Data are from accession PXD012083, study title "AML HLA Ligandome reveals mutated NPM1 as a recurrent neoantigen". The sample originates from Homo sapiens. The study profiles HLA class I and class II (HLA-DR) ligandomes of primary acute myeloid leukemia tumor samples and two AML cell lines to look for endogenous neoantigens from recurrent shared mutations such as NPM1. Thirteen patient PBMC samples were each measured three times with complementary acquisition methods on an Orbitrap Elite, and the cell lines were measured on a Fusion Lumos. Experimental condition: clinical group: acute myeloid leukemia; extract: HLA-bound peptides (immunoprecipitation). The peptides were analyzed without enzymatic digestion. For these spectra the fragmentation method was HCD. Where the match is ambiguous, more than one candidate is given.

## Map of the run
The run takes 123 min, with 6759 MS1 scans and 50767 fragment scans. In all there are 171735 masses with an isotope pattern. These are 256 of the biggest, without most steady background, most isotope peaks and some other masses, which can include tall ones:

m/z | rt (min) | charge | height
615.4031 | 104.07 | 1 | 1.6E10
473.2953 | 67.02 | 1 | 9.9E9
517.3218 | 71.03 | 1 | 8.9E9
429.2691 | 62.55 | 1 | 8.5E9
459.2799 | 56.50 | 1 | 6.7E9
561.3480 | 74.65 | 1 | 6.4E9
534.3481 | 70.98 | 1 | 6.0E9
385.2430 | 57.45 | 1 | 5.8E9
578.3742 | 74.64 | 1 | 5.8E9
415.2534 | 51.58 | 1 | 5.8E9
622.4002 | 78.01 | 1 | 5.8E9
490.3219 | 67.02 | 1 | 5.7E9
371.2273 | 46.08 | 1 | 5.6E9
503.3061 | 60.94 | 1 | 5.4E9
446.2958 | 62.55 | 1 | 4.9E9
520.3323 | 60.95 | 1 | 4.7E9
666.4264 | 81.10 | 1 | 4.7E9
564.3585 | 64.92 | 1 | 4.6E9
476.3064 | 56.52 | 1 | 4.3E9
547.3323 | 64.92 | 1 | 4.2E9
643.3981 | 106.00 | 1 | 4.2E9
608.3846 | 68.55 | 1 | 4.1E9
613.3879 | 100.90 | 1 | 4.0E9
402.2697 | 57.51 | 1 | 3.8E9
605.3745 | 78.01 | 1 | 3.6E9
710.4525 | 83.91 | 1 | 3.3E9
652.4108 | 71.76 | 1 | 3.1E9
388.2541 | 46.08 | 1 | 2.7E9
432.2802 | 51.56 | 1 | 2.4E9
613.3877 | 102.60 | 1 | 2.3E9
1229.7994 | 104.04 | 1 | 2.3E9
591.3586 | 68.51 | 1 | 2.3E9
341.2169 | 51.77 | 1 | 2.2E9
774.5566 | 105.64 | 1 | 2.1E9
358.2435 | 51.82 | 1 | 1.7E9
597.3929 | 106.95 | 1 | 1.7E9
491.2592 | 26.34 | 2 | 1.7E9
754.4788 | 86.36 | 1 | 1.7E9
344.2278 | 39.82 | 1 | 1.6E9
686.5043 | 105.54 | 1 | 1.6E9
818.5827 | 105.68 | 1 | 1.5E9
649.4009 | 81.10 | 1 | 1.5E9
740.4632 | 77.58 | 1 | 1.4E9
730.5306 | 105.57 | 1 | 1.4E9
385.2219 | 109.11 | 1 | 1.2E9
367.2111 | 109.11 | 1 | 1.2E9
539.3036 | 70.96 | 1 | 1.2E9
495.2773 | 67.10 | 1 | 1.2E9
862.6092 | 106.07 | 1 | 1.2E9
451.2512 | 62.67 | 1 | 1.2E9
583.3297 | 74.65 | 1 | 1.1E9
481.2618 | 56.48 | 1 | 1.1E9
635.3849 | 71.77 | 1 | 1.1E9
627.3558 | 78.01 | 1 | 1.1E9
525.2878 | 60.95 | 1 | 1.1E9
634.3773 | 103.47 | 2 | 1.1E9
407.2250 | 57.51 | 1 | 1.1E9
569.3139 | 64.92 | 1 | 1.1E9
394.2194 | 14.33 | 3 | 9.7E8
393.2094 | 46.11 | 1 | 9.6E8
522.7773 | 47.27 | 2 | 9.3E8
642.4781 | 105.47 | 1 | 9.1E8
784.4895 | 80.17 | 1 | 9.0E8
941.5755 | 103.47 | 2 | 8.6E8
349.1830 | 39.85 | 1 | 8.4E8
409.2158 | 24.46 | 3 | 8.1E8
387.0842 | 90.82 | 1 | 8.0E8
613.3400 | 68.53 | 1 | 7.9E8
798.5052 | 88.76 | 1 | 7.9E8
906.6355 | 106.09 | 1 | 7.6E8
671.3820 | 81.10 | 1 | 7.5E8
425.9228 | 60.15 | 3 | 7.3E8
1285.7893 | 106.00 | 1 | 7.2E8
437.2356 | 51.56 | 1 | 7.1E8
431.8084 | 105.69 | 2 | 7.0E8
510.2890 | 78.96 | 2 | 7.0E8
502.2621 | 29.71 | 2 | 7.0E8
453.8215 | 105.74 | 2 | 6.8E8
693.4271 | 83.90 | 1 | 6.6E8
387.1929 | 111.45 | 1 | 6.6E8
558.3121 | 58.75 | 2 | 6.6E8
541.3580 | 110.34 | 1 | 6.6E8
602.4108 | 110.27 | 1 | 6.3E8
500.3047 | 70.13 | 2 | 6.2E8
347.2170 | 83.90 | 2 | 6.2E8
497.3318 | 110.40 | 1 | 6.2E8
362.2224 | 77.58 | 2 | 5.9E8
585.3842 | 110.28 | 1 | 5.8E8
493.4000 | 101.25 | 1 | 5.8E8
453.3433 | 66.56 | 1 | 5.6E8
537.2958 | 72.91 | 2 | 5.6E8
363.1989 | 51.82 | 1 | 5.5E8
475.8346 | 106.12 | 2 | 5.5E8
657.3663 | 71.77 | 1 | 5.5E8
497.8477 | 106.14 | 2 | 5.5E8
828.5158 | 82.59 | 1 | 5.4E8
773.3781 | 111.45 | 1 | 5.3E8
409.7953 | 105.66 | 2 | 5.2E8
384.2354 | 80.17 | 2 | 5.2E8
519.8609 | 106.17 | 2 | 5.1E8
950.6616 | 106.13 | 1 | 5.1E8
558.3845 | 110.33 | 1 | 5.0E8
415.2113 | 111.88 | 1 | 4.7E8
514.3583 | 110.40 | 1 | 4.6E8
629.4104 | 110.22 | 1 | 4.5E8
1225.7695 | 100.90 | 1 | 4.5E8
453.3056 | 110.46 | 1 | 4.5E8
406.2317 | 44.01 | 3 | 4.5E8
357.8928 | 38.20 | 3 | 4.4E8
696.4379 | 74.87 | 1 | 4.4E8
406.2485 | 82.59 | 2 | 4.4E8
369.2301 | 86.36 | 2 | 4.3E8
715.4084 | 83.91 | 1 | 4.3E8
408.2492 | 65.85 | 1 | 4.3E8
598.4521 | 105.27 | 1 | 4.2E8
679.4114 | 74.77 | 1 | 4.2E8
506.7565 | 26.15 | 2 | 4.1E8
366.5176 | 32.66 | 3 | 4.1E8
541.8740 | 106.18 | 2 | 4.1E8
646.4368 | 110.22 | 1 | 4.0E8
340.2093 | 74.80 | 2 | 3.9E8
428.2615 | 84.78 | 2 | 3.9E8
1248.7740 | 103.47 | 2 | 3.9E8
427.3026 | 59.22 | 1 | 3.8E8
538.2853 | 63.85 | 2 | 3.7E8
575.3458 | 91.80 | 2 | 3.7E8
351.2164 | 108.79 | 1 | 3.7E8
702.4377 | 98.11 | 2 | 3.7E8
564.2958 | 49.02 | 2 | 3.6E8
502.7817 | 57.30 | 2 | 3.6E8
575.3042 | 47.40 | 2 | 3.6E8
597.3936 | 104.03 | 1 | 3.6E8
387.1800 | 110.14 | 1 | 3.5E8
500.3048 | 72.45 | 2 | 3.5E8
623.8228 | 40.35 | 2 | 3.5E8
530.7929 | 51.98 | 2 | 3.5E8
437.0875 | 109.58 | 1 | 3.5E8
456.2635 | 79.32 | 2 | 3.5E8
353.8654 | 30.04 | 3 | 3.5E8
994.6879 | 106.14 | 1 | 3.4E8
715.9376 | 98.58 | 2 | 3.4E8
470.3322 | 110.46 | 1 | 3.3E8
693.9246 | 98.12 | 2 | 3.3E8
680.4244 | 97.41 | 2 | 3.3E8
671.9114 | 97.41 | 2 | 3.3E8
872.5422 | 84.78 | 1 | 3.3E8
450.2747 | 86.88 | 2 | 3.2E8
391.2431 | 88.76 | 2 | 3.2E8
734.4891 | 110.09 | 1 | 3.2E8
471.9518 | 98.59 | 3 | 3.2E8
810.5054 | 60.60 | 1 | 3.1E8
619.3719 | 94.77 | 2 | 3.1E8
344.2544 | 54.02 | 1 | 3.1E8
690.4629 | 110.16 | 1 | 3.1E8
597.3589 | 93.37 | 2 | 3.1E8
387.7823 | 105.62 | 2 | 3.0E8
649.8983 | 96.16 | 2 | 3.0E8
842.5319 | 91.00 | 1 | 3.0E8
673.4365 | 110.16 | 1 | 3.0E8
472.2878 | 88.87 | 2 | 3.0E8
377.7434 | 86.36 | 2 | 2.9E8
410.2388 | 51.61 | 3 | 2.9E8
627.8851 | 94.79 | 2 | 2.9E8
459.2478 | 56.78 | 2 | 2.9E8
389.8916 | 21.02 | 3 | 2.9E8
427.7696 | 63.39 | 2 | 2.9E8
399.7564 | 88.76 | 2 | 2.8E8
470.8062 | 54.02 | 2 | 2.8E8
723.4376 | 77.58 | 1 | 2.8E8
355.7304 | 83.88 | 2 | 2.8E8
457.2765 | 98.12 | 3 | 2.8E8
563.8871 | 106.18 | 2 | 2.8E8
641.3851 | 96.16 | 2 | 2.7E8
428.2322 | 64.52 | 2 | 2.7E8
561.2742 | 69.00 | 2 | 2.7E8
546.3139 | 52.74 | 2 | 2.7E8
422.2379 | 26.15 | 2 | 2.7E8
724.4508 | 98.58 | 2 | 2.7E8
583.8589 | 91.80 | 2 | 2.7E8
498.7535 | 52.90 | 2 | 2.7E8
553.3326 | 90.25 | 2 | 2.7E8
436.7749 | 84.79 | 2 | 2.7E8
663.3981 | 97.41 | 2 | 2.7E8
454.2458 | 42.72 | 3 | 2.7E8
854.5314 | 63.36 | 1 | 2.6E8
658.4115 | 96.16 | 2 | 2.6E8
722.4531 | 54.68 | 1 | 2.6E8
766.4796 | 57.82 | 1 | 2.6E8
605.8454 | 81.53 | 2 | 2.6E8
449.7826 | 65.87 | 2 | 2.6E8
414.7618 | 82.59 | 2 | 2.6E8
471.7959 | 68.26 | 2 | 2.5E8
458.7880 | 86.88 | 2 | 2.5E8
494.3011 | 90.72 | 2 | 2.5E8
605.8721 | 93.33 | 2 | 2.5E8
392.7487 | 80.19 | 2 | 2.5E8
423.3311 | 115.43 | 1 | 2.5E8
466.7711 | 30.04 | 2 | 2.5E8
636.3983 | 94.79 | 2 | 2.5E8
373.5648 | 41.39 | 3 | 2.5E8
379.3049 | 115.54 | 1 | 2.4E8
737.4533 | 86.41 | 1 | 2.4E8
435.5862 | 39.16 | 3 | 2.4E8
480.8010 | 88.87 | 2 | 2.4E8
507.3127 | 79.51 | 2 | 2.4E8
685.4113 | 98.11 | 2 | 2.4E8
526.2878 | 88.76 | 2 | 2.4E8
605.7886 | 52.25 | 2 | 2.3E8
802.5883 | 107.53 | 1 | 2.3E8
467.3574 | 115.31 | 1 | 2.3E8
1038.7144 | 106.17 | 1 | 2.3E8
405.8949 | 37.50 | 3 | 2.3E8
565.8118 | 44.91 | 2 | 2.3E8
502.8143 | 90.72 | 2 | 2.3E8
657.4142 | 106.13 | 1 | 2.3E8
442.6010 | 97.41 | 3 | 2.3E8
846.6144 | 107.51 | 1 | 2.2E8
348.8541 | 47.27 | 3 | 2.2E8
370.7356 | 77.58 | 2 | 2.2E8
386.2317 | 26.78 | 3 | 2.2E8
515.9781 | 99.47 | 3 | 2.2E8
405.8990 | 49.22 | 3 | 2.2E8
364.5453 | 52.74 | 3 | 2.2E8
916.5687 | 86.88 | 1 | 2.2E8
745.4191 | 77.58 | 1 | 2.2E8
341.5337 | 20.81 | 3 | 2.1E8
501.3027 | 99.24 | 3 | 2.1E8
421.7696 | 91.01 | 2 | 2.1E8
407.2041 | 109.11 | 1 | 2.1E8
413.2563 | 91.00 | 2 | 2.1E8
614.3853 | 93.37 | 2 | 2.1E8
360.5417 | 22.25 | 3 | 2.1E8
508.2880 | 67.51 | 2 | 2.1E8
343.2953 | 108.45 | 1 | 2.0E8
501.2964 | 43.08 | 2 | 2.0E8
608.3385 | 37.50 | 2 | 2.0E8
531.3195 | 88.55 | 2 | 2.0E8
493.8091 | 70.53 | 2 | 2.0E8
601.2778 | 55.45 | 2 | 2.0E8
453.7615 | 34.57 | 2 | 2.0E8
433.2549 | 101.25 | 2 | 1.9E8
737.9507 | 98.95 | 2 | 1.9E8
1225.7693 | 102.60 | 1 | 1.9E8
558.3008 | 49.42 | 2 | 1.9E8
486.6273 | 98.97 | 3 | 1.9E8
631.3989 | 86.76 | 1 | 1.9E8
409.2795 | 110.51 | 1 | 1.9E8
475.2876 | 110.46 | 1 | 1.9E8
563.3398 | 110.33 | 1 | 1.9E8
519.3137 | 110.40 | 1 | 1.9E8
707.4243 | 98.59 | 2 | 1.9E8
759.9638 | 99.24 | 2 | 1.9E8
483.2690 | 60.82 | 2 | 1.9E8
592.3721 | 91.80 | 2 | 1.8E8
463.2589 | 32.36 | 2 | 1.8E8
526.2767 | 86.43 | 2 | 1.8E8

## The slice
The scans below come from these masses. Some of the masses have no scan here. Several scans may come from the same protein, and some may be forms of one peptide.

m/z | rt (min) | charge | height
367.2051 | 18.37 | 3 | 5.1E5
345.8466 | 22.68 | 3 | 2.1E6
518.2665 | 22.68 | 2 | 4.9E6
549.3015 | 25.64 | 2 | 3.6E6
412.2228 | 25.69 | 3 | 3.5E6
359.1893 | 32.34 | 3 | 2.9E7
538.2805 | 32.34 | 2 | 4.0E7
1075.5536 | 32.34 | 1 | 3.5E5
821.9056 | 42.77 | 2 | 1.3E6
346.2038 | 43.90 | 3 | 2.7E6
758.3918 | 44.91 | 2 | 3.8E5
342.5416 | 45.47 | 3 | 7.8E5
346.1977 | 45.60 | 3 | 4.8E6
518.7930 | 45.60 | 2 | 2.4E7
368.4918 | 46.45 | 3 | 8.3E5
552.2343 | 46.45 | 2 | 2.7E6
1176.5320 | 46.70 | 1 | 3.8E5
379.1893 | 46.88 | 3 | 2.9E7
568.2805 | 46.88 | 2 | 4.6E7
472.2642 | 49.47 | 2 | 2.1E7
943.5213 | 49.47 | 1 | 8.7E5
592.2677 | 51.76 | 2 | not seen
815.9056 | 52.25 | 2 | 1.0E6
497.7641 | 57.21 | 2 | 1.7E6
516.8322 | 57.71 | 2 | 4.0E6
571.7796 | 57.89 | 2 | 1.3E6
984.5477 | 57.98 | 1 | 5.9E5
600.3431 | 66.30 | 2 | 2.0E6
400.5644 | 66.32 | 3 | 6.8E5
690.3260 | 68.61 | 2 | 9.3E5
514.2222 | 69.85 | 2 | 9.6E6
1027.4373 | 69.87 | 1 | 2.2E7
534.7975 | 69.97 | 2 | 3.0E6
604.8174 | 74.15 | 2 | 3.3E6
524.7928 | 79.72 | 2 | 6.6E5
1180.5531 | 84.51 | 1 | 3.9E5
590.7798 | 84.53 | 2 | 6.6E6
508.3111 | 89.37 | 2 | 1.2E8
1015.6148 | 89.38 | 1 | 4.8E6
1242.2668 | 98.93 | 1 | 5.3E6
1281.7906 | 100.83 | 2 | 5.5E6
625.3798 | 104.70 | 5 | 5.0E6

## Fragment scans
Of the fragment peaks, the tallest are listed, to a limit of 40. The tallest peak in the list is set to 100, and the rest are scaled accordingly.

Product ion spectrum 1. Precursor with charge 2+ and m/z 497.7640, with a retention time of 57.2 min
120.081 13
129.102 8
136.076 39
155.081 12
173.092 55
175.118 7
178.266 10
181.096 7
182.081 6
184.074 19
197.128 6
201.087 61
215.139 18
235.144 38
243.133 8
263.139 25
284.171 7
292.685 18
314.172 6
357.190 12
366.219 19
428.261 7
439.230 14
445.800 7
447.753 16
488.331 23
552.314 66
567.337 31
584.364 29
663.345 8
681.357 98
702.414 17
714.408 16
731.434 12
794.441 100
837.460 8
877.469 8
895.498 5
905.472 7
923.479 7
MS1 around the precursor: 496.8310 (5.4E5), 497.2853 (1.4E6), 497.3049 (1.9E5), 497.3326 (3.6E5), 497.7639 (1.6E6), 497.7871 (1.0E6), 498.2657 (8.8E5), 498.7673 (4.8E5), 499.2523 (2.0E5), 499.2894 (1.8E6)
First choice: AEIEIRTY, probability 99%
Source protein: Intermembrane lipid transfer protein VPS13A (VPS13A, Q96RL7)
Fragment matches: 136.08 Y immonium | 173.09 a(2) | 182.08 y(1) | 201.09 b(2) | 215.14 int EI-CO | 243.13 int EI | 314.17 b(3) | 439.23 y(3) | 552.31 y(4) | 663.35 y(5)-H2O | 681.36 y(5) | 794.44 y(6) | 905.47 y(7)-H2O | 923.48 y(7)

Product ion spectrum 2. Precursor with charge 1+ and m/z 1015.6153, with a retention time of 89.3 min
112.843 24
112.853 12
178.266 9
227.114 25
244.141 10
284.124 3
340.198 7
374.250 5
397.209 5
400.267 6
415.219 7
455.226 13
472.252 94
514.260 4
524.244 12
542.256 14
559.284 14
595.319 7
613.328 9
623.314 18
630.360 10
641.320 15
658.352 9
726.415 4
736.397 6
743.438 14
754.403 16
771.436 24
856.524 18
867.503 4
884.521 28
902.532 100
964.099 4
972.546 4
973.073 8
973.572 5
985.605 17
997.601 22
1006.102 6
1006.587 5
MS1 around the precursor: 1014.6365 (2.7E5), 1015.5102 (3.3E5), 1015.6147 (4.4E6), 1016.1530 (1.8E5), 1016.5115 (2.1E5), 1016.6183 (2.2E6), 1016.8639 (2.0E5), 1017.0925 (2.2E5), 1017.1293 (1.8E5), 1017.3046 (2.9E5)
First choice: SRLDSVLLL, probability 99%
Source protein: Exosome complex component RRP4 (EXOSC2, Q13868)
Fragment matches: 244.14 b(2) | 415.22 int LDSV | 455.23 b(4)-NH3 | 472.25 b(4) | 542.26 b(5)-NH3 | 559.28 b(5) | 630.36 a(6) | 641.32 b(6)-NH3 | 658.35 b(6) | 743.44 a(7) | 754.40 b(7)-NH3 | 771.44 b(7) | 856.52 a(8) | 867.50 b(8)-NH3 | 884.52 b(8) | 997.60 parent-H2O

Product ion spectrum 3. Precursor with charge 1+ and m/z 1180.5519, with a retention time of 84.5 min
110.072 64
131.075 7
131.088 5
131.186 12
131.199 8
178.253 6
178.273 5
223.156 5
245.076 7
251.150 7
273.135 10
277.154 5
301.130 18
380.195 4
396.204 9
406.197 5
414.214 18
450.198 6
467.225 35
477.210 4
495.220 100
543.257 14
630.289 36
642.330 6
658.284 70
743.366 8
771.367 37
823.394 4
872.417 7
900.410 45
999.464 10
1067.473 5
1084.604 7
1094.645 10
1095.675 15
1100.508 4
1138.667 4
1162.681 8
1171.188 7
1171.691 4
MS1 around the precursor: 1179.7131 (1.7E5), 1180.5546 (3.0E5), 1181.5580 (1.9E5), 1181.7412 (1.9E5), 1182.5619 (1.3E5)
First choice: DELHYLEVY, probability 99%
Source protein: Vacuolar protein sorting-associated protein 35 (VPS35, Q96QK1)
Fragment matches: 110.07 H immonium | 223.16 int LH-CO | 245.08 b(2) | 251.15 int LH | 273.14 int HY-CO | 277.15 int YL | 301.13 int HY | 380.20 int ELH | 406.20 int YLE | 414.21 int LHY | 467.23 a(4) | 477.21 b(4)-H2O | 495.22 b(4) | 543.26 int ELHY | 630.29 a(5) | 658.28 b(5) | 771.37 b(6) | 823.39 y(6) | 872.42 a(7) | 900.41 b(7) | 999.46 b(8)

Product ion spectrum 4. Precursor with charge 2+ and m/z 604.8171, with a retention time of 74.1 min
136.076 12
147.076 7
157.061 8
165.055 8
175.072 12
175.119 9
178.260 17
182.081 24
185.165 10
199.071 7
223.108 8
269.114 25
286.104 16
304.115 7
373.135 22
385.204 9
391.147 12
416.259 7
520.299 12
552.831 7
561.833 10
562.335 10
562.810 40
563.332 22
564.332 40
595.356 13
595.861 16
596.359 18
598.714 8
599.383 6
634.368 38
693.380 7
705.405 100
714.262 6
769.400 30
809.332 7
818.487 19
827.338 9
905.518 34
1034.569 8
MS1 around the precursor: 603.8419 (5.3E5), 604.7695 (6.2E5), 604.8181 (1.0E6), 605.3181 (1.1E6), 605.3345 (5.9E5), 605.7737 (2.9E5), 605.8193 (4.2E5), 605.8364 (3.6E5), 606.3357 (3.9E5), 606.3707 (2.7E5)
First choice: SSESIAAFIQR, probability 99%
Source protein: Large proline-rich protein BAG6 (BAG6, P46379)
Fragment matches: 147.08 a(2) | 157.06 b(2)-H2O | 175.07 b(2) | 175.12 y(1) | 286.10 b(3)-H2O | 304.12 b(3) | 373.14 b(4)-H2O | 391.15 b(4) | 416.26 y(3) | 563.33 y(4) | 634.37 y(5) | 705.41 y(6) | 818.49 y(7) | 905.52 y(8) | 1034.57 y(9)

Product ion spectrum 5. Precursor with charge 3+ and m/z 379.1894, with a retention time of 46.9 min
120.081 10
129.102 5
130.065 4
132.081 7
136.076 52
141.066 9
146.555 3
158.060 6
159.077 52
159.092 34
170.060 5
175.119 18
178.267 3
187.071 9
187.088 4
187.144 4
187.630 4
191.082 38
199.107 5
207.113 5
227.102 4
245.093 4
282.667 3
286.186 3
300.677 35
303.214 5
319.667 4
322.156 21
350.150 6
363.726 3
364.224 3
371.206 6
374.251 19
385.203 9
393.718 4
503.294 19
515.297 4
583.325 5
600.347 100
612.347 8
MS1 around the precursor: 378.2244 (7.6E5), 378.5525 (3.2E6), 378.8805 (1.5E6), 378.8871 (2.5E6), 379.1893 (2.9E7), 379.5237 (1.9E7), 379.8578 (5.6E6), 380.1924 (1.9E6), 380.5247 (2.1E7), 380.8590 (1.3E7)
First choice: DAYWPEAKR, probability 99%
Source protein: Scaffold attachment factor B1 (SAFB, Q15424)
Fragment matches: 136.08 Y immonium | 159.08 a(2) | 159.09 W immonium | 175.12 y(1) | 187.07 b(2) | 187.63 y(3)(2+) | 199.11 int PE-CO | 227.10 int PE | 286.19 y(2)-NH3 | 300.68 y(5)(2+) | 303.21 y(2) | 322.16 int YW-CO | 350.15 int YW | 374.25 y(3) | 385.20 y(6)-NH3(2+) | 393.72 y(6)(2+) | 503.29 y(4) | 583.33 y(5)-NH3 | 600.35 y(5)

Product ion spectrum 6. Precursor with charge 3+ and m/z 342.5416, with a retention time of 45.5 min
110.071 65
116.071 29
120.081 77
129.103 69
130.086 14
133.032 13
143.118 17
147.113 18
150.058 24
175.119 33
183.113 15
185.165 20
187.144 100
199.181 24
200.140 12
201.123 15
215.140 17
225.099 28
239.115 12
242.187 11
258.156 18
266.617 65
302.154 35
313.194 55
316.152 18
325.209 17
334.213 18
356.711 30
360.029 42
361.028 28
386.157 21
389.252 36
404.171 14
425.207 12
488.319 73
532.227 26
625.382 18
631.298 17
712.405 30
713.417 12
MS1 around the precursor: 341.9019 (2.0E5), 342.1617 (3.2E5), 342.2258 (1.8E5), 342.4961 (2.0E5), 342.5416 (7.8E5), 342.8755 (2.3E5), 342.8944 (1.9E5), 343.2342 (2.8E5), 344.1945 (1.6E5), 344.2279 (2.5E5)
First choice: TLVSHVTLR, probability 99%
Source protein: Stalled ribosome sensor GCN1 (GCN1, Q92616)
Fragment matches: 110.07 H immonium | 175.12 y(1) | 187.14 a(2) | 215.14 b(2) | 313.19 y(5)(2+) | 356.71 y(6)(2+) | 389.25 y(3) | 488.32 y(4) | 625.38 y(5) | 712.41 y(6)

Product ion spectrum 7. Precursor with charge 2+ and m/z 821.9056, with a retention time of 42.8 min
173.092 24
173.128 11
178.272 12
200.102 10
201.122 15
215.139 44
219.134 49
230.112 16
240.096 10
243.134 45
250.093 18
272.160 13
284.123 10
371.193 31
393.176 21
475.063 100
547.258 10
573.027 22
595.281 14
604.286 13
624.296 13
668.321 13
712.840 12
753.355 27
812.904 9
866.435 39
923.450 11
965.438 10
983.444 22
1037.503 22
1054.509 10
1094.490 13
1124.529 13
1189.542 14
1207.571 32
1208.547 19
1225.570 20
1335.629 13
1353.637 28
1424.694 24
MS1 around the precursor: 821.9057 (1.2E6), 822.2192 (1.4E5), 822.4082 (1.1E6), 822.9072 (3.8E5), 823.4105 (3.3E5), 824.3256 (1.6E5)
First choice: LEQASSHIGNSTQATV, probability 99%
Source protein: Atlastin-3 (ATL3, Q6DD88)
Fragment matches: 173.09 int AT | 200.10 int QA | 201.12 y(2)-H2O | 215.14 a(2) | 219.13 y(2) | 230.11 int TQ | 243.13 b(2) | 272.16 y(3)-H2O | 371.19 b(3) | 604.29 b(12)-H2O(2+) | 668.32 b(13)-H2O(2+) | 712.84 b(14)(2+) | 753.36 b(7) | 812.90 parent-H2O(2+) | 866.44 b(8) | 923.45 b(9) | 1037.50 b(10) | 1124.53 b(11) | 1207.57 b(12)-H2O | 1208.55 b(12)-NH3 | 1225.57 b(12) | 1335.63 b(13)-H2O | 1353.64 b(13) | 1424.69 b(14)

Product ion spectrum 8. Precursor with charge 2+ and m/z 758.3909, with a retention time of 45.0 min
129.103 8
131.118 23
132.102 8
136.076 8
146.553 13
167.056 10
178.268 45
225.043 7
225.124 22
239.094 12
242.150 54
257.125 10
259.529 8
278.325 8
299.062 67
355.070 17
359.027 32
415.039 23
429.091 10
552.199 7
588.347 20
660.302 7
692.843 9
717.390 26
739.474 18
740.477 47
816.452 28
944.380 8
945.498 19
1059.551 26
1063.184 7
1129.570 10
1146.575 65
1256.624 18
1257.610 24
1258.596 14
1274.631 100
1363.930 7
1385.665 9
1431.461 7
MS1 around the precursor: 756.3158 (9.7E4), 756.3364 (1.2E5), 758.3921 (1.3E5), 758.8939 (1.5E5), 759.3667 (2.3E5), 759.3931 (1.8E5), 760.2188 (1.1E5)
First choice: IQQSNEVERTQAL, probability 99%
Source protein: Rapamycin-insensitive companion of mTOR (RICTOR, Q6R327)
Fragment matches: 132.10 y(1) | 225.12 b(2)-NH3 | 242.15 b(2) | 257.13 int QQ | 588.35 y(5) | 692.84 b(12)(2+) | 717.39 y(6) | 816.45 y(7) | 945.50 y(8) | 1059.55 y(9) | 1146.58 y(10) | 1256.62 y(11)-H2O | 1257.61 y(11)-NH3 | 1274.63 y(11) | 1385.67 y(12)-NH3

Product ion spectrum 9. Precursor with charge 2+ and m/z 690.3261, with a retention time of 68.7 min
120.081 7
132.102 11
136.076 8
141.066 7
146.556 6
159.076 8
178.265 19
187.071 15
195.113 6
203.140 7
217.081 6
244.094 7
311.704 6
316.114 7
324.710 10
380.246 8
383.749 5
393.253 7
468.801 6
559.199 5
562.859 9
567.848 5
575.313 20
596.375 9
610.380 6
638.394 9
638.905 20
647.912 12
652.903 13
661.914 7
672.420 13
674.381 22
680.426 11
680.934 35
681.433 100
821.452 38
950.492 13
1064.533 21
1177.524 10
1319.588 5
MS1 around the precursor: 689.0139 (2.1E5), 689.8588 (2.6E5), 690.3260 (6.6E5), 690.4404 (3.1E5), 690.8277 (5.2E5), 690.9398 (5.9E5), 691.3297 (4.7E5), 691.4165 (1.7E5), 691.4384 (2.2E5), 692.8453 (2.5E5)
First choice: ADENEFVRDTAL, probability 99%
Source protein: Stalled ribosome sensor GCN1 (GCN1, Q92616)
Fragment matches: 120.08 F immonium | 132.10 y(1) | 159.08 a(2) | 187.07 b(2) | 203.14 y(2) | 316.11 b(3) | 559.20 b(5) | 575.31 y(5) | 674.38 y(6) | 821.45 y(7) | 950.49 y(8) | 1064.53 y(9) | 1177.52 b(10)

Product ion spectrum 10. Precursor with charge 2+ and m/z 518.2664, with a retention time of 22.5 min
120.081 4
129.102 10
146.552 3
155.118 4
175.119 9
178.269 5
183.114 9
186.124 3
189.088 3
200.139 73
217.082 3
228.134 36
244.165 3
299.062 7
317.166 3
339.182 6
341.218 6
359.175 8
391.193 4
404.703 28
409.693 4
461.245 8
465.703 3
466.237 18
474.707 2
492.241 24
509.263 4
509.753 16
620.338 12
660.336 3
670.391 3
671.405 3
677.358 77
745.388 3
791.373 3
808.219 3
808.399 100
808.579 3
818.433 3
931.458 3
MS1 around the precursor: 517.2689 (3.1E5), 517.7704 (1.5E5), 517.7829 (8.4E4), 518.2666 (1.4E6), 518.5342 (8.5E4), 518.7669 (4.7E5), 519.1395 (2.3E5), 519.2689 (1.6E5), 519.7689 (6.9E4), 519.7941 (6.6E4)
First choice: NLMGKTSER, probability 99%
Source protein: Transcription factor 12 (TCF12, Q99081)
Fragment matches: 175.12 y(1) | 186.12 int GK | 189.09 int TS | 200.14 a(2) | 217.08 int SE | 228.13 b(2) | 317.17 int MGK | 339.18 y(6)(2+) | 359.18 b(3) | 391.19 y(3) | 404.70 y(7)(2+) | 461.25 y(8)(2+) | 492.24 y(4) | 509.26 parent-H2O(2+) | 509.75 parent-NH3(2+) | 620.34 y(5) | 660.34 y(6)-NH3 | 677.36 y(6) | 791.37 y(7)-NH3 | 808.40 y(7)

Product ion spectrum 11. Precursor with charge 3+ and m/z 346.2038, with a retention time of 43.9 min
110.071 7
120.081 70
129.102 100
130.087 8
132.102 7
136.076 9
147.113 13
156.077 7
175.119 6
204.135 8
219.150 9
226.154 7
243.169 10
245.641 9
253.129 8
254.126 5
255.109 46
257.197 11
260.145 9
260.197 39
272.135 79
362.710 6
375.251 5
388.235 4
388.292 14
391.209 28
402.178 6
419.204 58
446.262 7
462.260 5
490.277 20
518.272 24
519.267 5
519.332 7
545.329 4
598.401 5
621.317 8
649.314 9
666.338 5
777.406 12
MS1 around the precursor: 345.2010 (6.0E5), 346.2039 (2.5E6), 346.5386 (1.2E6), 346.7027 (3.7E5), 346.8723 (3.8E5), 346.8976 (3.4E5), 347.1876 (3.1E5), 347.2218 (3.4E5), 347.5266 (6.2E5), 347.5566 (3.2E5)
First choice: DRFVMKKL, probability 99%
Source protein: Transferrin receptor protein 1 (TFRC, P02786)
Fragment matches: 120.08 F immonium | 132.10 y(1) | 243.17 y(2)-NH3 | 254.13 b(2)-H2O | 255.11 b(2)-NH3 | 257.20 int KK | 260.15 int MK | 260.20 y(2) | 272.14 b(2) | 388.24 int MKK | 388.29 y(3) | 391.21 a(3) | 402.18 b(3)-NH3 | 419.20 b(3) | 490.28 a(4) | 518.27 b(4) | 519.33 y(4) | 621.32 a(5) | 649.31 b(5) | 777.41 b(6)

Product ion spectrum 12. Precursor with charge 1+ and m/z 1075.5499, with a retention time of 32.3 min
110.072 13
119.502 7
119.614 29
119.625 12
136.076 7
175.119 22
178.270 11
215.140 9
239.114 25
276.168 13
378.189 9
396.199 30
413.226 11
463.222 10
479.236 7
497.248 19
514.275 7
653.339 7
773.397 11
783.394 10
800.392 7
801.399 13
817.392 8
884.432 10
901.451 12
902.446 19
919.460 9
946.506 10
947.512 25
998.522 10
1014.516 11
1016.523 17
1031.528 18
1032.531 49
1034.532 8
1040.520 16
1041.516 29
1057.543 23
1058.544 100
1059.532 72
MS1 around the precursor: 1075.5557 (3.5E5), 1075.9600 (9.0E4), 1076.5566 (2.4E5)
First choice: EIYGVTHTR, probability 99%
Source protein: Pre-mRNA-splicing factor SYF1 (XAB2, Q9HCS7)
Fragment matches: 110.07 H immonium | 136.08 Y immonium | 175.12 y(1) | 215.14 a(2) | 276.17 y(2) | 413.23 y(3) | 463.22 b(4) | 497.25 y(4)-NH3 | 514.28 y(4) | 653.34 y(6)-NH3 | 800.39 b(7) | 901.45 b(8) | 946.51 y(8) | 1057.54 parent-H2O | 1058.54 parent-NH3

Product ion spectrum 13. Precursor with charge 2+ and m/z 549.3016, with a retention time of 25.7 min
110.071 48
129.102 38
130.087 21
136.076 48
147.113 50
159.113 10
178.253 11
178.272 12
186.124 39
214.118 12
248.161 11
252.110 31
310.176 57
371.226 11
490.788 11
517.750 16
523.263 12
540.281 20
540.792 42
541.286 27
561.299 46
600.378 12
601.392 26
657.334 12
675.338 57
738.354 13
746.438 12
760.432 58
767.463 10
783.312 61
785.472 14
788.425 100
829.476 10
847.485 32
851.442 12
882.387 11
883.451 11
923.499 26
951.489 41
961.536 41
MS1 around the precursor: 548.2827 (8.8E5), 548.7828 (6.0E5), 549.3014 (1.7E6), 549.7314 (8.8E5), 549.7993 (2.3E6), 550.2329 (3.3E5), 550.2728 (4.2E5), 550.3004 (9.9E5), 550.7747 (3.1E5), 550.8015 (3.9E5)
First choice: unknown

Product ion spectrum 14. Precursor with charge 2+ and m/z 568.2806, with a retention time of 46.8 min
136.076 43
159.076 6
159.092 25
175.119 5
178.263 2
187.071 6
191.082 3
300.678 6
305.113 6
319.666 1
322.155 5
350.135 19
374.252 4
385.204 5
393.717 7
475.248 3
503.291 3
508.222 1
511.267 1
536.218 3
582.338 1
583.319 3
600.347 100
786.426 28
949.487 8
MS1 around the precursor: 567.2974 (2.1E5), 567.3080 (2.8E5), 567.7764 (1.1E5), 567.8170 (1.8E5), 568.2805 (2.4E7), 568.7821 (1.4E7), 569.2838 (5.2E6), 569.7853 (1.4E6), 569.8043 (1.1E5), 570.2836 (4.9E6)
Same neutral mass as scan 5, in a different charge state and at about the same time. Recurring here: scan 5's b(2), y(1), y(3), y(4), y(5), y(5)(2+) and y(6)(2+).
First choice: DAYWPEAKR, probability 99%
Source protein: Scaffold attachment factor B1 (SAFB, Q15424)
Fragment matches: 136.08 Y immonium | 159.08 a(2) | 159.09 W immonium | 175.12 y(1) | 187.07 b(2) | 300.68 y(5)(2+) | 350.14 b(3) | 374.25 y(3) | 385.20 y(6)-NH3(2+) | 393.72 y(6)(2+) | 475.25 y(7)(2+) | 503.29 y(4) | 508.22 a(4) | 536.22 b(4) | 582.34 y(5)-H2O | 583.32 y(5)-NH3 | 600.35 y(5) | 786.43 y(6) | 949.49 y(7)

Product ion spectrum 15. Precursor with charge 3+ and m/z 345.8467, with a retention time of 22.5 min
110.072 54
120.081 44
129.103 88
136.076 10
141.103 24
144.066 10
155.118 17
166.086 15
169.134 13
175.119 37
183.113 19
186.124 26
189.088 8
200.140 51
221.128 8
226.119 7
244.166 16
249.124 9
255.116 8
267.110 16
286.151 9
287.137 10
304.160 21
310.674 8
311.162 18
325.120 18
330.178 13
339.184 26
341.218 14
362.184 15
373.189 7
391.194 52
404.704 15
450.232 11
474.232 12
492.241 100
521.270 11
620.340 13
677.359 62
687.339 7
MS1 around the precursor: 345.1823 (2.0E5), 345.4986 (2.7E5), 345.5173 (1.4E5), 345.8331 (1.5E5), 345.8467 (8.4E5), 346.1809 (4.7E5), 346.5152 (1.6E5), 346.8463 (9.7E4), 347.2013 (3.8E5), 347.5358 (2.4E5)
The same neutral mass as scan 10, in a different charge state and at about the same time. Shared peaks include that scan's y(1), y(3), y(4), y(5), y(6), y(6)(2+) and y(7)(2+).
First choice: NLMGKTSER, probability 99%
Source protein: Transcription factor 12 (TCF12, Q99081)
Fragment matches: 175.12 y(1) | 186.12 int GK | 189.09 int TS | 200.14 a(2) | 286.15 y(2)-H2O | 287.14 y(2)-NH3 | 304.16 y(2) | 310.67 y(5)(2+) | 330.18 y(6)-H2O(2+) | 339.18 y(6)(2+) | 391.19 y(3) | 404.70 y(7)(2+) | 474.23 y(4)-H2O | 492.24 y(4) | 620.34 y(5) | 677.36 y(6)

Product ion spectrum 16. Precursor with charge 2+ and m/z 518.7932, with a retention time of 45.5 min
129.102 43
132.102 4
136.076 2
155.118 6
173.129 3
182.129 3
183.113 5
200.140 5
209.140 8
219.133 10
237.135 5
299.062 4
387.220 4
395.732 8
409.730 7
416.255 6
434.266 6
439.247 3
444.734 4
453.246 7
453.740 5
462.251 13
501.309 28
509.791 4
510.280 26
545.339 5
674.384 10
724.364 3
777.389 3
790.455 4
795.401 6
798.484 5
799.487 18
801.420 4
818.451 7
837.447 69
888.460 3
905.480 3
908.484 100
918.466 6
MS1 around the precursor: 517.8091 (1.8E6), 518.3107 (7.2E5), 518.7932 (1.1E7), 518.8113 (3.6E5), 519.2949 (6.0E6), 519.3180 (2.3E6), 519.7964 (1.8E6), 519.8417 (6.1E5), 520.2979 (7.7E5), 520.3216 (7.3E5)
First choice: KAYERGISL, probability 99%
Source protein: Pre-mRNA-splicing factor SYF1 (XAB2, Q9HCS7)
Fragment matches: 132.10 y(1) | 136.08 Y immonium | 182.13 b(2)-H2O | 183.11 b(2)-NH3 | 200.14 b(2) | 219.13 y(2) | 409.73 b(7)(2+) | 444.73 b(8)-NH3(2+) | 453.25 b(8)(2+) | 509.79 parent-H2O(2+) | 510.28 parent-NH3(2+) | 545.34 y(5) | 674.38 y(6) | 790.46 a(7) | 801.42 b(7)-NH3 | 818.45 b(7) | 837.45 y(7) | 888.46 b(8)-NH3 | 905.48 b(8) | 908.48 y(8)

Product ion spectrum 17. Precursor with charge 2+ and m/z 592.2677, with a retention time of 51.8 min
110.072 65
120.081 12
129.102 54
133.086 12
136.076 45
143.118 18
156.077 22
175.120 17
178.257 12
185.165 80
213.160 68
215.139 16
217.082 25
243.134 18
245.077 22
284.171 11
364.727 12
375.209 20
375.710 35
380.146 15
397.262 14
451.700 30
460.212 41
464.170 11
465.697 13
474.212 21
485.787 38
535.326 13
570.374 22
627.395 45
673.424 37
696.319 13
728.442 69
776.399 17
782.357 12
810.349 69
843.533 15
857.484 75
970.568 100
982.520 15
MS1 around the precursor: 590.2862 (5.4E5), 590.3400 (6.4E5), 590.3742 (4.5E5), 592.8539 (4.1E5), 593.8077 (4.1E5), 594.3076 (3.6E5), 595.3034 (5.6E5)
First choice: DEYSEYLKH, probability 98%
Source protein: Peptidyl-prolyl cis-trans isomerase-like 3 (PPIL3, Q9H2H8)
Fragment matches: 110.07 H immonium | 136.08 Y immonium | 156.08 y(1) | 217.08 a(2) | 245.08 b(2) | 284.17 y(2) | 380.15 a(3) | 397.26 y(3) | 776.40 y(6)

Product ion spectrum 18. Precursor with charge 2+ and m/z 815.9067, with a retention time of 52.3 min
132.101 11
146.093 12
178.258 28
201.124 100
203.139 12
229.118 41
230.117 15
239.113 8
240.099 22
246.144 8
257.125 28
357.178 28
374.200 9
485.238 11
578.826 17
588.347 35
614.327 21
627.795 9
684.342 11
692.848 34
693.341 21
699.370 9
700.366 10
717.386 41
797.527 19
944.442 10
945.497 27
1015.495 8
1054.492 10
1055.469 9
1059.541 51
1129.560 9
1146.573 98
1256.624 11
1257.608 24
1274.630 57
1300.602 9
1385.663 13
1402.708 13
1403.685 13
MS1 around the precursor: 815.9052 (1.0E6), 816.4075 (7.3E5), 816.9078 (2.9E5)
Compared with scan 8, the neutral mass is about 115.03 Da heavier. The peaks in common include that scan's y(1), y(5), y(6), y(8), y(9), y(10) and y(11). Moved by the same mass: scan 8's b(2) to 357.18 (b(3) here).
First choice: DIQQSNEVERTQAL, probability 99%
Source protein: Rapamycin-insensitive companion of mTOR (RICTOR, Q6R327)
Fragment matches: 132.10 y(1) | 201.12 a(2) | 203.14 y(2) | 229.12 b(2) | 257.13 int QQ | 357.18 b(3) | 485.24 b(4) | 588.35 y(5) | 692.85 y(12)-H2O(2+) | 693.34 y(12)-NH3(2+) | 699.37 y(6)-H2O | 700.37 y(6)-NH3 | 717.39 y(6) | 945.50 y(8) | 1059.54 y(9) | 1146.57 y(10) | 1256.62 y(11)-H2O | 1257.61 y(11)-NH3 | 1274.63 y(11) | 1300.60 b(11) | 1385.66 y(12)-NH3

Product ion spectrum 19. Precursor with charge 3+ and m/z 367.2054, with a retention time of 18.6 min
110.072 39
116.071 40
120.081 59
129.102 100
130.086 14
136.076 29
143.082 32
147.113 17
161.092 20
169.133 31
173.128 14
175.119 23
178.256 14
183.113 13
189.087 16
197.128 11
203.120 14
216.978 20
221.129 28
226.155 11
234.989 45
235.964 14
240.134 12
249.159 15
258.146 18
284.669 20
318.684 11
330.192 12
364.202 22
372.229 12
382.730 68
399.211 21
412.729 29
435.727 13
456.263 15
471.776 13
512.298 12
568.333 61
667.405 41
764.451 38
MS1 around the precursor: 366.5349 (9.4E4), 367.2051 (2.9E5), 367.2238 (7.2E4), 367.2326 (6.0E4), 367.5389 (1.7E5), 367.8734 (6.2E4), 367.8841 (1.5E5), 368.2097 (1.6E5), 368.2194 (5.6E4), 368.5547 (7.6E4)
First choice: STFPVHRQK, probability 99%
Source protein: Intraflagellar transport protein 122 homolog (IFT122, Q9HBG6)
Fragment matches: 110.07 H immonium | 120.08 F immonium | 129.10 y(1)-H2O | 130.09 y(1)-NH3 | 147.11 y(1) | 161.09 a(2) | 169.13 int PV-CO | 189.09 b(2) | 197.13 int PV | 258.15 y(2)-NH3 | 284.67 y(4)(2+) | 382.73 y(6)(2+) | 456.26 y(7)(2+) | 568.33 y(4) | 667.41 y(5) | 764.45 y(6)

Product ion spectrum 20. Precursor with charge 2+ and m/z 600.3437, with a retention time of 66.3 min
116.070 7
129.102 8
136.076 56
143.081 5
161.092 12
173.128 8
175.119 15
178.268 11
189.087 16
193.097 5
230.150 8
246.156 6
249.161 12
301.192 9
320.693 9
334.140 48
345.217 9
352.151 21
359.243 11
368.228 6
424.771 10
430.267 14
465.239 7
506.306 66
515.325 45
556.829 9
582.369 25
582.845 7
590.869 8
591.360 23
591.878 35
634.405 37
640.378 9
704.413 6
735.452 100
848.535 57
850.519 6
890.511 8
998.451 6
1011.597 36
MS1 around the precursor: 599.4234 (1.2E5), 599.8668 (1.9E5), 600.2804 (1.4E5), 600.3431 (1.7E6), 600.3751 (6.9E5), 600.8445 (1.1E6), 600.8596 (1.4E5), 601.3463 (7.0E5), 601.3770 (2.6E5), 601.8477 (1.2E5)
First choice: STYLTKFIAR, probability 99%
Source protein: Pre-mRNA-splicing factor SYF1 (XAB2, Q9HCS7)
Fragment matches: 136.08 Y immonium | 161.09 a(2) | 175.12 y(1) | 189.09 b(2) | 230.15 int TK | 246.16 y(2) | 334.14 b(3)-H2O | 352.15 b(3) | 359.24 y(3) | 368.23 y(6)(2+) | 424.77 y(7)(2+) | 465.24 b(4) | 506.31 y(4) | 556.83 y(9)(2+) | 634.41 y(5) | 735.45 y(6) | 848.54 y(7) | 1011.60 y(8)

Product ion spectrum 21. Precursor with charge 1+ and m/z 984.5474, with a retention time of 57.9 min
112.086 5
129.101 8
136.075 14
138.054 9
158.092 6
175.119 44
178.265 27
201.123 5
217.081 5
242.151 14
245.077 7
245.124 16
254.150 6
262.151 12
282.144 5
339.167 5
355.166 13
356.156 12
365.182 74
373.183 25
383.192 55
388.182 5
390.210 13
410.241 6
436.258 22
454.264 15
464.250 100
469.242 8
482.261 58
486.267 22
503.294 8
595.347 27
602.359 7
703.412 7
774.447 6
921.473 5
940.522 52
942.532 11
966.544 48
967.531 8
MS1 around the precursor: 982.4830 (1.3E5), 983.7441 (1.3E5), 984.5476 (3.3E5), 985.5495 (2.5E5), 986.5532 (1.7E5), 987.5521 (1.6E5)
First choice: (pyro)-QVATVIQSR, probability 99%
Source protein: Vacuolar protein sorting-associated protein 35 (VPS35, Q96QK1)
Fragment matches: 112.09 R-NH3 immonium | 175.12 y(1) | 201.12 int TV | 242.15 int IQ | 254.15 a(3) | 262.15 y(2) | 282.14 b(3) | 365.18 b(4)-H2O | 383.19 b(4) | 390.21 y(3) | 454.26 a(5) | 464.25 b(5)-H2O | 482.26 b(5) | 486.27 y(4)-NH3 | 503.29 y(4) | 595.35 b(6) | 602.36 y(5) | 703.41 y(6) | 774.45 y(7) | 966.54 parent-H2O

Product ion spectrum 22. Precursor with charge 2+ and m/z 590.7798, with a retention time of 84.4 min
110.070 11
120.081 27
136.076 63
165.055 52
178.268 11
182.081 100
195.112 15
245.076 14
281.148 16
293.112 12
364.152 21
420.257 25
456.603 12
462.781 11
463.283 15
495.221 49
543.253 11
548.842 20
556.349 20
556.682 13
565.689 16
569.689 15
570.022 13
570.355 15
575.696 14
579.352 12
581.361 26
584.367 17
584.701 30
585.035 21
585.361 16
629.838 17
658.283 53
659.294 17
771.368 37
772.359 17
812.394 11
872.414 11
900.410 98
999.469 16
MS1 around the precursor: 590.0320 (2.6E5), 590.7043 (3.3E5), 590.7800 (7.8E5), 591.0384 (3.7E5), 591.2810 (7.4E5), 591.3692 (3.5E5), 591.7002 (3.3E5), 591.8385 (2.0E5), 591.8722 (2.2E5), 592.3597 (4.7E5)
The same neutral mass as scan 3, in a different charge state and at about the same time. The peaks in common include that scan's b(2), b(4), b(5), b(6), b(7) and b(8).
First choice: DELHYLEVY, probability 99%
Source protein: Vacuolar protein sorting-associated protein 35 (VPS35, Q96QK1)
Fragment matches: 110.07 H immonium | 136.08 Y immonium | 182.08 y(1) | 245.08 b(2) | 281.15 y(2) | 495.22 b(4) | 543.25 int ELHY | 658.28 b(5) | 771.37 b(6) | 872.41 a(7) | 900.41 b(7) | 999.47 b(8)

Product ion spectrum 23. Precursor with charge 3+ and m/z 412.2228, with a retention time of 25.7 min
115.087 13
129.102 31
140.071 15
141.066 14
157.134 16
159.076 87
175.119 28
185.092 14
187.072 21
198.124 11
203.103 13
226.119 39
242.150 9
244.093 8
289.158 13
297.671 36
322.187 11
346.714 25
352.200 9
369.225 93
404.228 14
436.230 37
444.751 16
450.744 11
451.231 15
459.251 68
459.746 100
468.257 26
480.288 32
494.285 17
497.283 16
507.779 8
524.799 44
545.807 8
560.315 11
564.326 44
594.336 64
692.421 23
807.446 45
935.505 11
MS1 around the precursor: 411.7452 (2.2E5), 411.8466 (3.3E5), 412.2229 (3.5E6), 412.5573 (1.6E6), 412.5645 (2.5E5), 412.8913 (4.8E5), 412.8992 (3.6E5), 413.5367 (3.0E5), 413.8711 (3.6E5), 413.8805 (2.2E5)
First choice: DAIQDKKNFR, probability 99%
Source protein: Stalled ribosome sensor GCN1 (GCN1, Q92616)
Fragment matches: 159.08 a(2) | 175.12 y(1) | 187.07 b(2) | 242.15 int IQ | 244.09 int QD | 322.19 y(2) | 346.71 y(5)(2+) | 404.23 y(6)(2+) | 436.23 y(3) | 459.25 y(7)-H2O(2+) | 459.75 y(7)-NH3(2+) | 468.26 y(7)(2+) | 524.80 y(8)(2+) | 560.32 y(9)(2+) | 564.33 y(4) | 692.42 y(5) | 807.45 y(6) | 935.51 y(7)

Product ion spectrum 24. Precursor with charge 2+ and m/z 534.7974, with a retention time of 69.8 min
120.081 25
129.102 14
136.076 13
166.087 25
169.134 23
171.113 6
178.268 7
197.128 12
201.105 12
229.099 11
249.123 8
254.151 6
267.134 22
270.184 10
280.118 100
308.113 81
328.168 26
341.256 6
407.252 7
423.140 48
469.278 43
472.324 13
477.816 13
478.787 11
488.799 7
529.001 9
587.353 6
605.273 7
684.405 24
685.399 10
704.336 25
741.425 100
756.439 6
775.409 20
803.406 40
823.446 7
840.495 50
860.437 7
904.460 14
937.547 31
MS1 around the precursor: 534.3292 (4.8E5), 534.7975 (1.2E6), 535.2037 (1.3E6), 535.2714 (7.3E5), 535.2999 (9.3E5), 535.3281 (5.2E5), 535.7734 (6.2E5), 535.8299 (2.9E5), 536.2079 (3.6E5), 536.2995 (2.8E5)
First choice: MPVGPDAILR, probability 99%
Source protein: Large proline-rich protein BAG6 (BAG6, P46379)
Fragment matches: 201.11 a(2) | 229.10 b(2) | 254.15 int PVG | 328.17 b(3) | 469.28 y(9)(2+) | 472.32 y(4) | 587.35 y(5) | 684.41 y(6) | 741.43 y(7) | 840.50 y(8) | 937.55 y(9)
Another precursor seems to contribute: SETRMVVTF/2 at m/z 535.27, with 166.09 y(1) | 267.13 y(2) | 605.27 b(5) | 704.34 b(6) | 803.41 b(7) | 904.46 b(8)

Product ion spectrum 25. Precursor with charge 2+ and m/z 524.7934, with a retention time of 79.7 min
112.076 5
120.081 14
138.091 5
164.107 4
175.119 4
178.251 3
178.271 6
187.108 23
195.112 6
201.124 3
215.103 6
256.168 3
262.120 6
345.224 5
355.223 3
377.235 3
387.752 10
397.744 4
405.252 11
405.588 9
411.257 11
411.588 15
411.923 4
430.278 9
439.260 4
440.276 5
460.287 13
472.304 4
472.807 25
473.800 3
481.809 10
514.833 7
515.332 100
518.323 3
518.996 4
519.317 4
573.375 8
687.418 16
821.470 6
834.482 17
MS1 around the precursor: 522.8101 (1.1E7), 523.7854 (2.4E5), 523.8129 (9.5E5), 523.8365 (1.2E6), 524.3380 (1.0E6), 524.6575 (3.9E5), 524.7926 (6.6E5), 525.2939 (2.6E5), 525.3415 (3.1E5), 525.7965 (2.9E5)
First choice: DVFNITIAR, probability 99%
Source protein: Intermembrane lipid transfer protein VPS13A (VPS13A, Q96RL7)
Fragment matches: 120.08 F immonium | 175.12 y(1) | 187.11 a(2) | 215.10 b(2) | 460.29 y(4) | 573.38 y(5) | 687.42 y(6) | 834.48 y(7)

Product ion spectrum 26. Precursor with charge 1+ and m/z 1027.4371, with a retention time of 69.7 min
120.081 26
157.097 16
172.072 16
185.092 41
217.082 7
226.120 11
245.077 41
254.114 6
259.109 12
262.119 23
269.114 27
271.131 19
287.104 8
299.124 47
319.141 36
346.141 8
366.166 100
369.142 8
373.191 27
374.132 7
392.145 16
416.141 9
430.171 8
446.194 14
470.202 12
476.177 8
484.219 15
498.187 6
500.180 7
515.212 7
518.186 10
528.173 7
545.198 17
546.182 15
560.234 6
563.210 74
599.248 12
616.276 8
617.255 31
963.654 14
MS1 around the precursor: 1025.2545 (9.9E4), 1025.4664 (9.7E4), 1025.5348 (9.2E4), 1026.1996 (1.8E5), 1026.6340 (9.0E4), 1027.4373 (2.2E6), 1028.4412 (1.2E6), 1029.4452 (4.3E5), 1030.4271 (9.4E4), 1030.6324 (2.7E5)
First choice: DEFNGVPSY, probability 99%
Source protein: SKA complex subunit 1 (SKA1, Q96BD8)
Fragment matches: 120.08 F immonium | 157.10 int GV | 172.07 int NG | 185.09 int PS | 217.08 a(2) | 245.08 b(2) | 262.12 int FN | 269.11 y(2) | 319.14 int FNG | 366.17 y(3) | 392.15 b(3) | 545.20 b(5)-H2O | 546.18 b(5)-NH3 | 563.21 b(5)

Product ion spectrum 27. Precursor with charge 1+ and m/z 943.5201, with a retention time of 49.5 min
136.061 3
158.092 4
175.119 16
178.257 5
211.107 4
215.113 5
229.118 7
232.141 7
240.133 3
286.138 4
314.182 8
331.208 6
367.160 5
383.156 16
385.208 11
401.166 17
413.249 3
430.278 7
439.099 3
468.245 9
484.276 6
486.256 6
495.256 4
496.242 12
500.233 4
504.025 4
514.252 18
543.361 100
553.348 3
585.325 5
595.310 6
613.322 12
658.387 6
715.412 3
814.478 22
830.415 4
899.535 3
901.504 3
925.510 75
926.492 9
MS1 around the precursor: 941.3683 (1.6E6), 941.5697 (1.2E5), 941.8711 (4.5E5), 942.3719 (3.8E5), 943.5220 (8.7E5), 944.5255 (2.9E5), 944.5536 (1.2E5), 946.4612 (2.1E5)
First choice: EVGDIVVGR, probability 99%
Source protein: Exosome complex component RRP4 (EXOSC2, Q13868)
Fragment matches: 175.12 y(1) | 229.12 b(2) | 232.14 y(2) | 286.14 b(3) | 331.21 y(3) | 383.16 b(4)-H2O | 385.21 int VGDI | 401.17 b(4) | 413.25 y(4)-NH3 | 430.28 y(4) | 486.26 a(5) | 496.24 b(5)-H2O | 514.25 b(5) | 543.36 y(5) | 585.33 a(6) | 595.31 b(6)-H2O | 613.32 b(6) | 658.39 y(6) | 715.41 y(7) | 814.48 y(8) | 925.51 parent-H2O | 926.49 parent-NH3

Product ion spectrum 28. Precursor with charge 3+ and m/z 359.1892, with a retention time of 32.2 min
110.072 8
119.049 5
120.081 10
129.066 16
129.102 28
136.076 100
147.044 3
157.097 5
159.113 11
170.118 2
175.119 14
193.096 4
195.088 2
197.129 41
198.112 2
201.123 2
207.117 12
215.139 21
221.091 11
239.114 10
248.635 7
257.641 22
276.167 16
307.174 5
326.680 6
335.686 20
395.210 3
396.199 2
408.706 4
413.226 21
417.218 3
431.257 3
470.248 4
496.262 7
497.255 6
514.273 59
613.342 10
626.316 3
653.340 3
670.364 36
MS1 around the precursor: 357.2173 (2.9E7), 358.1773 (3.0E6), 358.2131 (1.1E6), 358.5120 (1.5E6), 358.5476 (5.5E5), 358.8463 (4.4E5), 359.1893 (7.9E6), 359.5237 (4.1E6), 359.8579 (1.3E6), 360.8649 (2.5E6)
Same neutral mass as scan 12, at another charge and at about the same time. Recurring here: that scan's y(1), y(2), y(3) and y(4).
First choice: EIYGVTHTR, probability 99%
Source protein: Pre-mRNA-splicing factor SYF1 (XAB2, Q9HCS7)
Fragment matches: 110.07 H immonium | 129.10 int GV-CO | 136.08 Y immonium | 157.10 int GV | 175.12 y(1) | 193.10 int YG-CO | 198.11 y(3)-H2O(2+) | 201.12 int VT | 207.12 y(3)(2+) | 215.14 a(2) | 221.09 int YG | 239.11 int TH | 248.64 y(4)-H2O(2+) | 257.64 y(4)(2+) | 276.17 y(2) | 307.17 y(5)(2+) | 326.68 y(6)-H2O(2+) | 335.69 y(6)(2+) | 396.20 y(3)-NH3 | 408.71 y(7)-NH3(2+) | 413.23 y(3) | 417.22 y(7)(2+) | 496.26 y(4)-H2O | 514.27 y(4) | 613.34 y(5) | 653.34 y(6)-NH3 | 670.36 y(6)

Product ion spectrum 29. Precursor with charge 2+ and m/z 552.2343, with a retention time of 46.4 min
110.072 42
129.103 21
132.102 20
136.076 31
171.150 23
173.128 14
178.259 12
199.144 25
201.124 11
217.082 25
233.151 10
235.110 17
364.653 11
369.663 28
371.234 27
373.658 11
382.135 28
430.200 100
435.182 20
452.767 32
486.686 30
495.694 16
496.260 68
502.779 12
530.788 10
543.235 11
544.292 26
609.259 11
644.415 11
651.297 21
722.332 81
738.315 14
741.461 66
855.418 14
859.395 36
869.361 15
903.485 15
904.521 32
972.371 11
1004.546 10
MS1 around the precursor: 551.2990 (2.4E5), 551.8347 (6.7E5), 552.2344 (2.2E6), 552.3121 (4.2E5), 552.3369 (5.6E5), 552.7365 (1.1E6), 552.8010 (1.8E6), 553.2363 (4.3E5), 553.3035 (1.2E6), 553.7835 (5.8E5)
First choice: DEHAREMCL, probability 99%
Source protein: Pre-mRNA-splicing factor SYF1 (XAB2, Q9HCS7)
Fragment matches: 110.07 H immonium | 132.10 y(1) | 217.08 a(2) | 235.11 y(2) | 369.66 b(6)(2+) | 382.14 b(3) | 430.20 y(7)(2+) | 435.18 b(7)(2+) | 486.69 b(8)(2+) | 543.24 parent-H2O(2+) | 651.30 y(5) | 722.33 y(6) | 738.32 b(6) | 859.40 y(7) | 869.36 b(7) | 972.37 b(8)

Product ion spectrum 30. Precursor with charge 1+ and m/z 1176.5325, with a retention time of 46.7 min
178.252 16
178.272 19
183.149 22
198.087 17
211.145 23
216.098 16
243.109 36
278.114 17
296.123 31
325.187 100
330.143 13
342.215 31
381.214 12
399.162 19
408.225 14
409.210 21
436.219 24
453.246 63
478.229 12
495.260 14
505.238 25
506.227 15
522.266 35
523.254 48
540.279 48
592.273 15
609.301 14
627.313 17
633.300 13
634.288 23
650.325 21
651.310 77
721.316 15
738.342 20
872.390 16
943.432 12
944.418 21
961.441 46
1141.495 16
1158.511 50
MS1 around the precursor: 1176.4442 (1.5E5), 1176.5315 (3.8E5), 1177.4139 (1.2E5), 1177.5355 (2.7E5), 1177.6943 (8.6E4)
First choice: QSPLNQSSMNA, probability 60%
Source protein: Stalled ribosome sensor GCN1 (GCN1, Q92616), if the peptide is right
Fragment matches: 216.10 b(2) | 325.19 int PLN | 330.14 int NQS | 453.25 int PLNQ | 522.27 b(5)-H2O | 523.25 b(5)-NH3 | 540.28 b(5) | 627.31 int PLNQSS | 650.33 b(6)-H2O | 651.31 b(6)-NH3 | 738.34 b(7)-NH3 | 943.43 y(9)-H2O | 944.42 y(9)-NH3 | 961.44 y(9) | 1158.51 parent-H2O

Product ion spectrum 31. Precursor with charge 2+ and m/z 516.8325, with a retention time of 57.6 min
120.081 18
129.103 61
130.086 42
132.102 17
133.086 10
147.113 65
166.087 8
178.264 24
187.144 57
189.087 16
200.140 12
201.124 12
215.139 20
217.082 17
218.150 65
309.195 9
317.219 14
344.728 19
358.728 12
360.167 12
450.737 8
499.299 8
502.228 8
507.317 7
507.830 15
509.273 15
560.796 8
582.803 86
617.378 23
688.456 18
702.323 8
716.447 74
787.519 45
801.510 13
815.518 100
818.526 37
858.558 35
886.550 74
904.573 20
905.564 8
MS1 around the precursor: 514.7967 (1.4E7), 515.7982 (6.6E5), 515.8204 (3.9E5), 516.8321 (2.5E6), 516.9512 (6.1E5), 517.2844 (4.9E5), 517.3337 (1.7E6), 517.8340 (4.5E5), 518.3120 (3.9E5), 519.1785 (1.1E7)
First choice: no peptide assigned

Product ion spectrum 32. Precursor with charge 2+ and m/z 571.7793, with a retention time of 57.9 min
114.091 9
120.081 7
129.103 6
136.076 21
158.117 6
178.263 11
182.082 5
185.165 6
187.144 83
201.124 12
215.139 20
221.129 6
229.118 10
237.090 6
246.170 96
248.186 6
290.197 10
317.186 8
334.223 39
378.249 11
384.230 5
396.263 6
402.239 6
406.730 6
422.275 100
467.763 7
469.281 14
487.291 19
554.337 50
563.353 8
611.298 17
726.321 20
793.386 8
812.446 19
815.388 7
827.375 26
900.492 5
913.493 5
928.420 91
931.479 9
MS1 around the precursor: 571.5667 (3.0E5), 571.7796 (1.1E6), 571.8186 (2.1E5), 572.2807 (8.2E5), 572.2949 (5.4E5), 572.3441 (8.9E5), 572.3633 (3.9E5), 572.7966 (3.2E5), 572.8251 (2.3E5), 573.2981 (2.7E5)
First choice: TITTDTGFMR, probability 90%
Source protein: Exosome complex component RRP4 (EXOSC2, Q13868)
Fragment matches: 120.08 F immonium | 187.14 a(2) | 215.14 b(2) | 611.30 y(5) | 726.32 y(6) | 827.38 y(7) | 928.42 y(8)

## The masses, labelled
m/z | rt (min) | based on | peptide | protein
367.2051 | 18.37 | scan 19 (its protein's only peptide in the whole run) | STFPVHRQK | IFT122 (rests on one peptide)
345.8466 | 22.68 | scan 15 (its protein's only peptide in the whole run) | NLMGKTSER | TCF12 (rests on one peptide)
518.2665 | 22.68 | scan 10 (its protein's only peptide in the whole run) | NLMGKTSER | TCF12 (rests on one peptide)
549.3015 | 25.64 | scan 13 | unknown | -
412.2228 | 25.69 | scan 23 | DAIQDKKNFR | GCN1
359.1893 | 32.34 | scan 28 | EIYGVTHTR | XAB2
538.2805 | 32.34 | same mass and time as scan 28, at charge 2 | EIYGVTHTR | XAB2
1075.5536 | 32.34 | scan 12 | EIYGVTHTR | XAB2
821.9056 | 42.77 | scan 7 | LEQASSHIGNSTQATV | ATL3
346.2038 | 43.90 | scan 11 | DRFVMKKL | TFRC
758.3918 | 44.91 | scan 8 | IQQSNEVERTQAL | RICTOR
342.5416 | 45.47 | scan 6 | TLVSHVTLR | GCN1
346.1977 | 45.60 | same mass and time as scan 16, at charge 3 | KAYERGISL | XAB2
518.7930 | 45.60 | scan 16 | KAYERGISL | XAB2
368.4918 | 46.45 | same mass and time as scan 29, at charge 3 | DEHAREMCL | XAB2
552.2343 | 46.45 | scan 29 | DEHAREMCL | XAB2
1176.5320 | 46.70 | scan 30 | QSPLNQSSMNA (uncertain) | GCN1, if the peptide is right
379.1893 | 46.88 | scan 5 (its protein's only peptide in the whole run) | DAYWPEAKR | SAFB (rests on one peptide)
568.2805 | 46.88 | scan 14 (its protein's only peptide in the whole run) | DAYWPEAKR | SAFB (rests on one peptide)
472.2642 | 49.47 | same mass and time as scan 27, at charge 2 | EVGDIVVGR | EXOSC2
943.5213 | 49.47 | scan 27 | EVGDIVVGR | EXOSC2
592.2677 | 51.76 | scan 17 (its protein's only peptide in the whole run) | DEYSEYLKH | PPIL3 (rests on one peptide)
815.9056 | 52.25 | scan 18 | DIQQSNEVERTQAL | RICTOR
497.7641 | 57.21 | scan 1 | AEIEIRTY | VPS13A
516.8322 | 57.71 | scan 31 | unknown | -
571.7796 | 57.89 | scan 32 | TITTDTGFMR | EXOSC2
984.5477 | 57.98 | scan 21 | (pyro)-QVATVIQSR | VPS35
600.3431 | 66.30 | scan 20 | STYLTKFIAR | XAB2
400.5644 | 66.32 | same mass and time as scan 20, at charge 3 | STYLTKFIAR | XAB2
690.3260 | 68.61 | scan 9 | ADENEFVRDTAL | GCN1
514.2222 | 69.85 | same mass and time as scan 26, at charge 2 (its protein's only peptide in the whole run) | DEFNGVPSY | SKA1 (rests on one peptide)
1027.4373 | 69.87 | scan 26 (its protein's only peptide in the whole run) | DEFNGVPSY | SKA1 (rests on one peptide)
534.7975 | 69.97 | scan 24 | MPVGPDAILR | BAG6
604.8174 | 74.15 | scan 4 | SSESIAAFIQR | BAG6
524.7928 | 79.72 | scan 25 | DVFNITIAR | VPS13A
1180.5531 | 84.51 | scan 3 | DELHYLEVY | VPS35
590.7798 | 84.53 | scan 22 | DELHYLEVY | VPS35
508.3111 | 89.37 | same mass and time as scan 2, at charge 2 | SRLDSVLLL | EXOSC2
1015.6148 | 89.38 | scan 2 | SRLDSVLLL | EXOSC2
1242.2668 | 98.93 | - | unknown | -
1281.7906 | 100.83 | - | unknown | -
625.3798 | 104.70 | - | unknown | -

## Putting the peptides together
- Scans 1 and 25: 2 peptides of Intermembrane lipid transfer protein VPS13A (VPS13A, Q96RL7). These scans cover residues 394-402 and 915-922 of its 3174 residues.
- Scans 2, 27 and 32: 3 peptides of Exosome complex component RRP4 (EXOSC2, Q13868). These scans cover residues 32-41, 79-87 and 102-110 of its 293 residues.
- Scans 3, 21 and 22: 2 peptides of Vacuolar protein sorting-associated protein 35 (VPS35, Q96QK1). These scans cover residues 72-80 and 331-339 of its 796 residues.
- Scans 4 and 24: 2 peptides of Large proline-rich protein BAG6 (BAG6, P46379). These scans cover residues 722-732 and 929-938 of its 1132 residues.
- Scans 6, 9 and 23: 3 peptides of Stalled ribosome sensor GCN1 (GCN1, Q92616). These scans cover residues 918-926, 1424-1433 and 1787-1798 of its 2671 residues. Scan 30 may belong here too.
- Scans 8 and 18: 2 peptides of Rapamycin-insensitive companion of mTOR (RICTOR, Q6R327). These scans cover residues 134-147 of its 1708 residues.
- Scans 12, 16, 20, 28 and 29: 4 peptides of Pre-mRNA-splicing factor SYF1 (XAB2, Q9HCS7). These scans cover residues 539-547, 558-567, 641-649 and 661-669 of its 855 residues.